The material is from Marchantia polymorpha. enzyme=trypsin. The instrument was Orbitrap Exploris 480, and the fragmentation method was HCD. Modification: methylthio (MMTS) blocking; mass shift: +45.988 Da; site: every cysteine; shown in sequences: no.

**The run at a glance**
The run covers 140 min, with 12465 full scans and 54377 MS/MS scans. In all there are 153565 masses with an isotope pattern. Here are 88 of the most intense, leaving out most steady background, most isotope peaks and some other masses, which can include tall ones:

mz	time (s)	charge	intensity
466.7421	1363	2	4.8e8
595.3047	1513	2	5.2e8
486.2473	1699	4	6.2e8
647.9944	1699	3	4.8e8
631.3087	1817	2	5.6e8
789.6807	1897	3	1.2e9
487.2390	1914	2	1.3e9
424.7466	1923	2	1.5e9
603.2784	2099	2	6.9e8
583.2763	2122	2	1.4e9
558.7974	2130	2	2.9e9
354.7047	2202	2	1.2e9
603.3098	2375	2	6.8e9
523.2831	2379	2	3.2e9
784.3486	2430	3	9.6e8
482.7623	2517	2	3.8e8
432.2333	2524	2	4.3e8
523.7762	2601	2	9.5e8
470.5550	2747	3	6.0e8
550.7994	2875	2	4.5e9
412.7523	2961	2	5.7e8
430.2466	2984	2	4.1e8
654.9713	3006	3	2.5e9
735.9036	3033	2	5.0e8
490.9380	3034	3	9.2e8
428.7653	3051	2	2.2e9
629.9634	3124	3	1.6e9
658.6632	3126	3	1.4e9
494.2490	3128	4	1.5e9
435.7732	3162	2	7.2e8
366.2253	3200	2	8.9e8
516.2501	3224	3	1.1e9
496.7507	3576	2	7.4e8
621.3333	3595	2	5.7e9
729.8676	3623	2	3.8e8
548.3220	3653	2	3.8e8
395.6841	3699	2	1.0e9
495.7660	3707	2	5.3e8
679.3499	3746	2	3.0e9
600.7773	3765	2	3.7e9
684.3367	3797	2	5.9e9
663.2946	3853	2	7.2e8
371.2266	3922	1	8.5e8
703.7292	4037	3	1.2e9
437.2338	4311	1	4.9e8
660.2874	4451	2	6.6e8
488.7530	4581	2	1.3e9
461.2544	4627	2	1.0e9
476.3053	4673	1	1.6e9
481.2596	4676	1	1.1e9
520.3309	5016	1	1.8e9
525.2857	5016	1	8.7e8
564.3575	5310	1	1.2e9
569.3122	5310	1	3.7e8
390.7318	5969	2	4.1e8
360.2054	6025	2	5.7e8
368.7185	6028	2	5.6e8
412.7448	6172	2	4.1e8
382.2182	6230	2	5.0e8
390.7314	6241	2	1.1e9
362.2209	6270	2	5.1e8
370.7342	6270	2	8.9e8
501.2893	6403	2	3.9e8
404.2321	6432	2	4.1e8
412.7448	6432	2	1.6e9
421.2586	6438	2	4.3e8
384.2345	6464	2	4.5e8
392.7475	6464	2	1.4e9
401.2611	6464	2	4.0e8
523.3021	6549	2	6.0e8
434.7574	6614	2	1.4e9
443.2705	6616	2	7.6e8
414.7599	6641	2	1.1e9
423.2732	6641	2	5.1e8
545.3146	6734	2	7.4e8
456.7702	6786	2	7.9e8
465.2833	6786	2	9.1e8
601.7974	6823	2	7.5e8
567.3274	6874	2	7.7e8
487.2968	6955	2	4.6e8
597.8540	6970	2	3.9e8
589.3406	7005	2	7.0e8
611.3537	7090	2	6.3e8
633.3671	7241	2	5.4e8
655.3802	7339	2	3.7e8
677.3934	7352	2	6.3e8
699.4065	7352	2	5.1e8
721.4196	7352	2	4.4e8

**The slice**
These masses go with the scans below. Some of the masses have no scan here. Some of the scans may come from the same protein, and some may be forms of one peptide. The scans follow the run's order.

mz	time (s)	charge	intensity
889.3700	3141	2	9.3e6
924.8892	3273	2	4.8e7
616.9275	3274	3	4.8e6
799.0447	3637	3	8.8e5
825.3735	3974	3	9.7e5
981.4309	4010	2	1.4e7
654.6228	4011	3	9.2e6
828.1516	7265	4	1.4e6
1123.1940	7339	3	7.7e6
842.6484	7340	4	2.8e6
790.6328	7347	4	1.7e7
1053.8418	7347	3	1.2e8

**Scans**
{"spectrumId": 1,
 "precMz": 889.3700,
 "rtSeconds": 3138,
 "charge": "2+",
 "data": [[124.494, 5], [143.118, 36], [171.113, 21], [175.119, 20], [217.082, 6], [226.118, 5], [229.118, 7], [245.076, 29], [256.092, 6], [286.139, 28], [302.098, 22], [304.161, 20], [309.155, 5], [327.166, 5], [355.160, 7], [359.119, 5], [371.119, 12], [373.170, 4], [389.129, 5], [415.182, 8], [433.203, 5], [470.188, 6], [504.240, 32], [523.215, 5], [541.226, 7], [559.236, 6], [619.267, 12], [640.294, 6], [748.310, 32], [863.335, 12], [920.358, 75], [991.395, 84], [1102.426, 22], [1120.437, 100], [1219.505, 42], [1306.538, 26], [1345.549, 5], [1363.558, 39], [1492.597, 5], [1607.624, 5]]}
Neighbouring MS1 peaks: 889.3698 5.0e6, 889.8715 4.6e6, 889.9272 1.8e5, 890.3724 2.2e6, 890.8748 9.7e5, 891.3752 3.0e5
Fragment annotation:
175.12 y1
304.16 y2
433.20 y3
504.24 y4
619.27 y5
748.31 y6
863.34 y7
920.36 y8
991.40 y9
1120.44 y10
1219.51 y11
1306.54 y12
1363.56 y13
1492.60 y14
1607.62 y15
171.11 b2
286.14 b3
415.18 b4
559.24 b6
1102.43 y10-18
541.23 b6-18
640.29 b7-18
143.12 a2
217.08 internal DE-28
229.12 internal LD
245.08 internal DE
302.10 internal DEG
373.17 internal EGSV
389.13 internal DEGS
Peptide candidates:
- GLDEGSVEAGDEDAEER, probability 0.99

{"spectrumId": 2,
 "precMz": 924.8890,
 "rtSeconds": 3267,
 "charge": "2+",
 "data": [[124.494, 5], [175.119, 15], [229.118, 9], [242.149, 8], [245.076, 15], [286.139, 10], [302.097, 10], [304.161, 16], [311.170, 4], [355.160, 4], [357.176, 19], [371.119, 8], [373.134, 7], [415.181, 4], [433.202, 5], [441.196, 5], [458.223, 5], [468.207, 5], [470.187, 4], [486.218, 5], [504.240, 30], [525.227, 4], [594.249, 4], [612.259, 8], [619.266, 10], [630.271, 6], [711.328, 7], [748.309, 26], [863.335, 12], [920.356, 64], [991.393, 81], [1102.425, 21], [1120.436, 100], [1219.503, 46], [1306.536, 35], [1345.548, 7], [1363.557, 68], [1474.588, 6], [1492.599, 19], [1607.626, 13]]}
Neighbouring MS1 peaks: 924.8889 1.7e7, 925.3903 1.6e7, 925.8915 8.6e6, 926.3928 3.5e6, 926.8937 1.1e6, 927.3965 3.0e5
Against scan 1, the neutral mass is about 71.04 Da heavier. The peaks in common include that scan's y8, y9, y10, y11, y12, y13, y14 and y15. Moved by the same mass: that scan's b2 to 242.15 (b3 here), b3 to 357.18 (b4 here), b4 to 486.22 (b5 here), b6 to 630.27 (b7 here).
Fragment annotation:
175.12 y1
304.16 y2
433.20 y3
504.24 y4
619.27 y5
748.31 y6
863.34 y7
920.36 y8
991.39 y9
1120.44 y10
1219.50 y11
1306.54 y12
1363.56 y13
1492.60 y14
1607.63 y15
242.15 b3
357.18 b4
486.22 b5
630.27 b7
1102.43 y10-18
1474.59 y14-18
468.21 b5-18
525.23 b6-18
612.26 b7-18
711.33 b8-18
458.22 a5
229.12 internal LD
245.08 internal DE
286.14 internal GLD
302.10 internal DEG
373.13 internal EAGD
415.18 internal GLDE
Peptide candidates:
- AGLDEGSVEAGDEDAEER, probability 0.99

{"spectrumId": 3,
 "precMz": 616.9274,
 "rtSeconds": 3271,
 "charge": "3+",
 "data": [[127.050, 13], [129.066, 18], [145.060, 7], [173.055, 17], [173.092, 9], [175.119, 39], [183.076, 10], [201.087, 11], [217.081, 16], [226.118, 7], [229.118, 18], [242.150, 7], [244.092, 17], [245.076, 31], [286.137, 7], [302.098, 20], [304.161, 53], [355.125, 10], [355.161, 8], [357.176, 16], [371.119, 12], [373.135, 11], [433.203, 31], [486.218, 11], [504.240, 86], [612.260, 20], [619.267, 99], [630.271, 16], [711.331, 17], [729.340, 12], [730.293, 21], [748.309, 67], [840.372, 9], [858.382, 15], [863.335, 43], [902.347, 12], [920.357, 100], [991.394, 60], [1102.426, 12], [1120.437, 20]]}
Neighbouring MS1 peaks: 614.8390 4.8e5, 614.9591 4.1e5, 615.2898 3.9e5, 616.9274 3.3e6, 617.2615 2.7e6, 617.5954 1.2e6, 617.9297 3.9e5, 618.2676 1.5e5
Same neutral mass as scan 2, at another charge and at about the same time. Shared peaks include that scan's y3, y4, y5, y6, y7, y8, y9 and y10.
Fragment annotation:
175.12 y1
304.16 y2
433.20 y3
504.24 y4
619.27 y5
748.31 y6
863.34 y7
920.36 y8
991.39 y9
1120.44 y10
129.07 b2
242.15 b3
357.18 b4
486.22 b5
630.27 b7
729.34 b8
858.38 b9
730.29 y6-18
902.35 y8-18
1102.43 y10-18
612.26 b7-18
711.33 b8-18
840.37 b9-18
127.05 internal GS-18
145.06 internal GS
173.06 internal GD
173.09 internal EA-28
183.08 internal EA-18
201.09 internal EA
217.08 internal DE-28
229.12 internal LD
244.09 internal AGD
245.08 internal DE
286.14 internal GLD
302.10 internal DEG
373.14 internal EAGD
Peptide candidates:
- AGLDEGSVEAGDEDAEER, probability 0.99

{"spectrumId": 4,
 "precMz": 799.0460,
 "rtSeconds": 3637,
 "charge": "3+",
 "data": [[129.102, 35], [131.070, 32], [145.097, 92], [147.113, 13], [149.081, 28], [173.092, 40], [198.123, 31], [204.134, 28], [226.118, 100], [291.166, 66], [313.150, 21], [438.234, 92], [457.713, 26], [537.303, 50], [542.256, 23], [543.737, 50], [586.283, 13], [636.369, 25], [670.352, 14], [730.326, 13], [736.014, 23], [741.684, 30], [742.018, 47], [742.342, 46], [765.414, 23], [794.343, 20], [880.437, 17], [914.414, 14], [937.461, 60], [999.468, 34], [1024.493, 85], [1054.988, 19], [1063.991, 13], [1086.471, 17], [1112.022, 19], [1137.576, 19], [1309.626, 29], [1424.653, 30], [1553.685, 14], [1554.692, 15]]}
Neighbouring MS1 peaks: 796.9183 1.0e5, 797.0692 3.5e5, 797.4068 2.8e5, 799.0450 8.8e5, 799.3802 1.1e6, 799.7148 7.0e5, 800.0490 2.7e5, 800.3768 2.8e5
Fragment annotation:
147.11 y1
204.13 y2
291.17 y3
438.23 y4
537.30 y5
636.37 y6
765.41 y7
880.44 y8
937.46 y9
1024.49 y10
1137.58 y11
1309.63 y13
1424.65 y14
1553.69 y15
999.47 y19(2+)
1112.02 y21(2+)
741.68 y21(3+)
173.09 b2
586.28 b6
129.10 y1-18
1054.99 y20-17(2+)
145.10 a2
198.12 internal PQ-28
226.12 internal PQ
313.15 internal PQS
542.26 internal PQSTQ
670.35 internal PQSTQK
742.02 y21(3+) iso1
1554.69 y15 iso1
Peptide candidates:
- TAPQSTQKEN(deam)GDLSGDEVVFSGK, probability 0.98

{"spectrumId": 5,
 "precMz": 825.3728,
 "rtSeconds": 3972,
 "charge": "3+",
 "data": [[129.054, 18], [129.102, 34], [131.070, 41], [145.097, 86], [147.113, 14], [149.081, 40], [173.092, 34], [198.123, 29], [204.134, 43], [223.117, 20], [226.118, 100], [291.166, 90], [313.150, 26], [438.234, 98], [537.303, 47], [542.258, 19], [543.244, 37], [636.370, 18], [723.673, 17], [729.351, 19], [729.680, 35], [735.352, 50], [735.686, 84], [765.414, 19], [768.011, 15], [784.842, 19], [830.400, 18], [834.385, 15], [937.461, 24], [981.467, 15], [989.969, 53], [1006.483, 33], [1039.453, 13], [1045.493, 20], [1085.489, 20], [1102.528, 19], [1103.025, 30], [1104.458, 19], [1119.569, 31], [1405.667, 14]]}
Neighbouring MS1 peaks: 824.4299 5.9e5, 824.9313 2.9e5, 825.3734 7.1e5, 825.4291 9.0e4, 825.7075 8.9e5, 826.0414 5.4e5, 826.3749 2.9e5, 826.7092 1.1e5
Relative to scan 4, this peptide measures about 78.98 Da heavier. Shared peaks include that scan's y1, y2, y3, y4, y5, y6, y7 and y9. Shifted by that mass, divided by the ion's charge: that scan's y21(3+) to 768.01.
Fragment annotation:
147.11 y1
204.13 y2
291.17 y3
438.23 y4
537.30 y5
636.37 y6
765.41 y7
937.46 y9
1104.46 y10
768.01 y21(3+)
173.09 b2
129.10 y1-18
1006.48 y10-98
1119.57 y11-98
1405.67 y14-98
989.97 y19-98(2+)
1102.53 y21-98(2+)
145.10 a2
198.12 internal PQ-28
226.12 internal PQ
313.15 internal PQS
542.26 internal PQSTQ
1103.03 y21-98(2+) iso1
Peptide candidates:
- TAPQSTQKENGDLS(ph)GDEVVFSGK, probability 0.98

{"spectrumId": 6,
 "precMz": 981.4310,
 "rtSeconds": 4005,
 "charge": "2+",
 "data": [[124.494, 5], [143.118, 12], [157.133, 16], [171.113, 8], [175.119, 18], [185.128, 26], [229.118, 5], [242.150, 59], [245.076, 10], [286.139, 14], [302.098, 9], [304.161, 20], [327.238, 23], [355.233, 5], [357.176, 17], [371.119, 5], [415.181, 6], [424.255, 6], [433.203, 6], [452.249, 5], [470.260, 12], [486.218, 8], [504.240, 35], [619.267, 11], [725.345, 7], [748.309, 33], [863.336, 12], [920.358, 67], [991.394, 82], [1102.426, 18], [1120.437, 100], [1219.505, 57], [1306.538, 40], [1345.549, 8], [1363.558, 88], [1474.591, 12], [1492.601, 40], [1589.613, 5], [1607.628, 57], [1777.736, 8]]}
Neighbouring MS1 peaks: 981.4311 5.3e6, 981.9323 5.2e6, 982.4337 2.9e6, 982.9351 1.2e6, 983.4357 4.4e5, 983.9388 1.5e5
Relative to scan 2, this peptide measures about 113.08 Da heavier. Shared peaks include that scan's y8, y9, y10, y11, y12, y13, y14 and y15. Moved by the same mass: scan 2's b3 to 355.23 (b4 here), b4 to 470.26 (b5 here).
Fragment annotation:
175.12 y1
304.16 y2
433.20 y3
504.24 y4
619.27 y5
748.31 y6
863.34 y7
920.36 y8
991.39 y9
1120.44 y10
1219.51 y11
1306.54 y12
1363.56 y13
1492.60 y14
1607.63 y15
1777.74 y17
185.13 b2
242.15 b3
355.23 b4
470.26 b5
1102.43 y10-18
1345.55 y13-18
1474.59 y14-18
1589.61 y15-18
452.25 b5-18
725.35 b8-18
157.13 a2
327.24 a4
143.12 internal GL-28
171.11 internal GL
229.12 internal LD
245.08 internal DE
286.14 internal GLD
302.10 internal DEG
357.18 internal AGLD
415.18 internal GLDE
Peptide candidates:
- LAGLDEGSVEAGDEDAEER, probability 0.99

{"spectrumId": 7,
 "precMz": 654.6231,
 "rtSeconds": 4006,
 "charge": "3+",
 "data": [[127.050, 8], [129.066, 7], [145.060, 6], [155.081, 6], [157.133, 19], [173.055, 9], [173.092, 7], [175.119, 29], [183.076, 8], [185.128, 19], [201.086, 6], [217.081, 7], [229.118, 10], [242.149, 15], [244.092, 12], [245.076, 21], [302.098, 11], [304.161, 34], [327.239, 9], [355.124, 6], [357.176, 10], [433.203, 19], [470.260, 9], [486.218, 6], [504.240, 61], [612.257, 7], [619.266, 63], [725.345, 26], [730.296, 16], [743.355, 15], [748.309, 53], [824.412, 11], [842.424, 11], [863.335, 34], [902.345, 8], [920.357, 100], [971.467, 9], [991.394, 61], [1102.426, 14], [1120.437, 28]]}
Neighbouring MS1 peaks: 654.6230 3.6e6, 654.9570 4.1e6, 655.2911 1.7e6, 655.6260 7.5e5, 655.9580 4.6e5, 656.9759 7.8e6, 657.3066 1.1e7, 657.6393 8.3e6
The same neutral mass as scan 6, at another charge and at about the same time. Recurring here: that scan's y3, y4, y5, y6, y7, y8, y9 and y10.
Fragment annotation:
175.12 y1
304.16 y2
433.20 y3
504.24 y4
619.27 y5
748.31 y6
863.34 y7
920.36 y8
991.39 y9
1120.44 y10
185.13 b2
242.15 b3
470.26 b5
743.36 b8
842.42 b9
971.47 b10
730.30 y6-18
902.35 y8-18
1102.43 y10-18
725.35 b8-18
824.41 b9-18
157.13 a2
127.05 internal GS-18
129.07 internal AG
145.06 internal GS
173.06 internal GD
173.09 internal EA-28
183.08 internal EA-18
201.09 internal EA
217.08 internal DE-28
229.12 internal LD
244.09 internal AGD
245.08 internal DE
302.10 internal DEG
357.18 internal AGLD
Peptide candidates:
- LAGLDEGSVEAGDEDAEER, probability 0.99

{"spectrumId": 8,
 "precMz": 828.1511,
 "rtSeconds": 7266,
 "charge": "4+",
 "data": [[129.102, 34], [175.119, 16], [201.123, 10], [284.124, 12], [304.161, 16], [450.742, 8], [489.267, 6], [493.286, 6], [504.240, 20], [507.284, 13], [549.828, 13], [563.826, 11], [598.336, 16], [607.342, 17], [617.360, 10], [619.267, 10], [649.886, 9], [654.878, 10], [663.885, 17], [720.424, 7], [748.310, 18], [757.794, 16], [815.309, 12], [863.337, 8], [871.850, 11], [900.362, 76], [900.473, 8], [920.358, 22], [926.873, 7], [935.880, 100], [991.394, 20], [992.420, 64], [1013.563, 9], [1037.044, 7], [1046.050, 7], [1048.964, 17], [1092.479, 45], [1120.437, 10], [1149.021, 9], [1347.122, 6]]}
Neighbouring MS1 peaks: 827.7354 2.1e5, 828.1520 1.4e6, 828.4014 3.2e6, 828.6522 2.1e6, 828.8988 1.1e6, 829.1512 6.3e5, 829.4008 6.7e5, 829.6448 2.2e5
Compared with scan 7, the neutral mass is about 1347.73 Da heavier. The peaks in common include scan 7's y2, y4, y5, y6, y7, y8, y9 and y10.
Fragment annotation:
175.12 y1
304.16 y2
504.24 y4
619.27 y5
748.31 y6
863.34 y7
920.36 y8
991.39 y9
1120.44 y10
815.31 y15(2+)
871.85 y16(2+)
900.36 y17(2+)
935.88 y18(2+)
992.42 y19(2+)
1048.96 y20(2+)
1092.48 y21(2+)
1149.02 y22(2+)
1347.12 y26(2+)
489.27 b5
617.36 b6
900.47 b9
450.74 b9(2+)
1013.56 b10
507.28 b10(2+)
563.83 b11(2+)
607.34 b12(2+)
663.89 b13(2+)
720.42 b14(2+)
1046.05 b21(2+)
926.87 y18-18(2+)
598.34 b12-18(2+)
654.88 b13-18(2+)
1037.04 b21-18(2+)
201.12 internal LS
284.12 internal PAD
Peptide candidates:
- KATSTKPADLLSLLAGLDEGSVEAGDEDAEER plus a sodium ion in place of a proton (+21.982 Da), site not determined, probability 0.90

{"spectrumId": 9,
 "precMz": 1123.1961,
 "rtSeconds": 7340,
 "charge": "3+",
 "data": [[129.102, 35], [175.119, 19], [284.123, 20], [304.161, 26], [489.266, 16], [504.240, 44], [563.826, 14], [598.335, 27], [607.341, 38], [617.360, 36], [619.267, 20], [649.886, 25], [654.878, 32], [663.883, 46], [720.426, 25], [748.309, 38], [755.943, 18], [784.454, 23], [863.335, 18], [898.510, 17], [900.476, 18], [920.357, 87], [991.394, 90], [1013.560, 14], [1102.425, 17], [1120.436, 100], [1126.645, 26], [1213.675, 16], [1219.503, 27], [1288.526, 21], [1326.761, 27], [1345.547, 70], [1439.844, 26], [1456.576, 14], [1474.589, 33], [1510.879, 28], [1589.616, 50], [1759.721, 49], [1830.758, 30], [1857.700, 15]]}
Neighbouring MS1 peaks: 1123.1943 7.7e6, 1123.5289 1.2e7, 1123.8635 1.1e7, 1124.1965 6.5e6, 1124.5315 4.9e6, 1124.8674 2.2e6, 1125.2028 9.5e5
Against scan 8, this peptide measures about 57.99 Da heavier. Recurring here: that scan's y2, y4, y5, y6, y7, y8, y9 and y10.
Fragment annotation:
175.12 y1
304.16 y2
504.24 y4
619.27 y5
748.31 y6
863.34 y7
920.36 y8
991.39 y9
1120.44 y10
1219.50 y11
1857.70 y17
489.27 b5
617.36 b6
900.48 b9
1013.56 b10
1126.65 b11
563.83 b11(2+)
1213.68 b12
607.34 b12(2+)
1326.76 b13
663.88 b13(2+)
1439.84 b14
720.43 b14(2+)
1510.88 b15
755.94 b15(2+)
784.45 b16(2+)
898.51 b18(2+)
1102.43 y10-18
1288.53 y12-98
1345.55 y13-98
1474.59 y14-98
1589.62 y15-98
1759.72 y17-98
1830.76 y18-98
598.34 b12-18(2+)
654.88 b13-18(2+)
284.12 internal PAD
Peptide candidates:
- KATSTKPADLLSLLAGLDEGS(ph)VEAGDEDAEER, probability 0.99

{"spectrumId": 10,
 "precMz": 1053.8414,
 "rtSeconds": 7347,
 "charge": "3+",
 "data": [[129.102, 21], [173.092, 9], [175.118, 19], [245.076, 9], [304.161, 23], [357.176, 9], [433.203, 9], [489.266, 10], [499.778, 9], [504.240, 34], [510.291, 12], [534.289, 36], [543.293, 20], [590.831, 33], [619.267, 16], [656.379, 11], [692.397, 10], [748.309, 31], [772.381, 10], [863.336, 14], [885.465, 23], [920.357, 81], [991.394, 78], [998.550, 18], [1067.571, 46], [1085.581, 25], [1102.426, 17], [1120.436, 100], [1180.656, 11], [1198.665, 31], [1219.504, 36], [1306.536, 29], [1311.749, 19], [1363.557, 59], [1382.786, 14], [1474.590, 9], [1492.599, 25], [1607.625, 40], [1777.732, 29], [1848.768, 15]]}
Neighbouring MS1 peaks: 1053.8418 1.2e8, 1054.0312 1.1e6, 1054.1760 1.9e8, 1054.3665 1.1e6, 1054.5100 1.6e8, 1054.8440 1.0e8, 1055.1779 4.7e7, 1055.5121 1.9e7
Relative to scan 7, this peptide measures about 1197.65 Da heavier. Shared peaks include scan 7's y3, y4, y5, y6, y7, y8, y9 and y10. Moved by the same mass: scan 7's b2 to 1382.79 (b14 here).
Fragment annotation:
175.12 y1
304.16 y2
433.20 y3
504.24 y4
619.27 y5
748.31 y6
863.34 y7
920.36 y8
991.39 y9
1120.44 y10
1219.50 y11
1306.54 y12
1363.56 y13
1492.60 y14
1607.63 y15
1777.73 y17
1848.77 y18
173.09 b2
489.27 b5
772.38 b8
885.47 b9
998.55 b10
499.78 b10(2+)
1085.58 b11
543.29 b11(2+)
1198.67 b12
1311.75 b13
656.38 b13(2+)
1382.79 b14
1102.43 y10-18
1474.59 y14-18
1067.57 b11-18
534.29 b11-18(2+)
1180.66 b12-18
590.83 b12-18(2+)
245.08 internal DE
357.18 internal AGLD
510.29 internal PADLL
Peptide candidates:
- ATSTKPADLLSLLAGLDEGSVEAGDEDAEER, probability 0.99

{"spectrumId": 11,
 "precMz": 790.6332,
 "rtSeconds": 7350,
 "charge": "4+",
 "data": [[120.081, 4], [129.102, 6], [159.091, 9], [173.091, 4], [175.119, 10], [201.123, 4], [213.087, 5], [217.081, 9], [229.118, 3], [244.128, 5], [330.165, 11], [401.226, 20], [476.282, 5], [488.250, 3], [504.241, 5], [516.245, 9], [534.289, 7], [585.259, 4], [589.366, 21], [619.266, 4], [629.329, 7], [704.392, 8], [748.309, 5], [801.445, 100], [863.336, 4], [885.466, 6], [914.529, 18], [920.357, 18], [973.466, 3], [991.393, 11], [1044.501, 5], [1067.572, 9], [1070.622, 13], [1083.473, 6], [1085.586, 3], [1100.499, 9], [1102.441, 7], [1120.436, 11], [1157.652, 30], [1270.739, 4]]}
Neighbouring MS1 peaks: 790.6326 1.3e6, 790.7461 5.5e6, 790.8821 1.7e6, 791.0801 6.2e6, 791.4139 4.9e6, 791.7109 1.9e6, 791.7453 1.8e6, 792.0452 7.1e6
Same neutral mass as scan 10, at another charge and at about the same time. The peaks in common include that scan's y1, y4, y5, y6, y7, y8, y9 and y10.
Fragment annotation:
175.12 y1
504.24 y4
619.27 y5
748.31 y6
863.34 y7
920.36 y8
991.39 y9
1120.44 y10
173.09 b2
885.47 b9
1085.59 b11
1067.57 b11-18
534.29 b11-18(2+)
244.13 internal GSV
Peptide candidates:
- ATSTKPADLLSLLAGLDEGSVEAGDEDAEER, probability 0.90

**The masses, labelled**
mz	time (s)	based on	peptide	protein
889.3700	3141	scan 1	GLDEGSVEAGDEDAEER	Eukaryotic translation initiation factor 5B (A0A176VVP8)
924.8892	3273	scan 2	AGLDEGSVEAGDEDAEER	Eukaryotic translation initiation factor 5B (A0A176VVP8)
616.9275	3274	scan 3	AGLDEGSVEAGDEDAEER	Eukaryotic translation initiation factor 5B (A0A176VVP8)
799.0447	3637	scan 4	TAPQSTQKEN(deam)GDLSGDEVVFSGK	Eukaryotic translation initiation factor 5B (A0A176VVP8)
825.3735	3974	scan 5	TAPQSTQKENGDLS(ph)GDEVVFSGK	Eukaryotic translation initiation factor 5B (A0A176VVP8)
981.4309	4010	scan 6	LAGLDEGSVEAGDEDAEER	Eukaryotic translation initiation factor 5B (A0A176VVP8)
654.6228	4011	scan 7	LAGLDEGSVEAGDEDAEER	Eukaryotic translation initiation factor 5B (A0A176VVP8)
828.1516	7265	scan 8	KATSTKPADLLSLLAGLDEGSVEAGDEDAEER, carrying a sodium ion in place of a proton (+21.982 Da) at an undetermined site	Eukaryotic translation initiation factor 5B (A0A176VVP8)
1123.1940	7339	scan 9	KATSTKPADLLSLLAGLDEGS(ph)VEAGDEDAEER	Eukaryotic translation initiation factor 5B (A0A176VVP8)
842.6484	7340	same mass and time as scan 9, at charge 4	KATSTKPADLLSLLAGLDEGS(ph)VEAGDEDAEER	Eukaryotic translation initiation factor 5B (A0A176VVP8)
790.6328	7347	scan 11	ATSTKPADLLSLLAGLDEGSVEAGDEDAEER	Eukaryotic translation initiation factor 5B (A0A176VVP8)
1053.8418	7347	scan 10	ATSTKPADLLSLLAGLDEGSVEAGDEDAEER	Eukaryotic translation initiation factor 5B (A0A176VVP8)

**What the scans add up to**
- Scans 1, 2, 3, 4, 5, 6, 7, 8, 9, 10 and 11: 6 peptides of Eukaryotic translation initiation factor 5B (AXG93_4242s1090, A0A176VVP8). These scans cover residues 335-389 of its 1601 residues.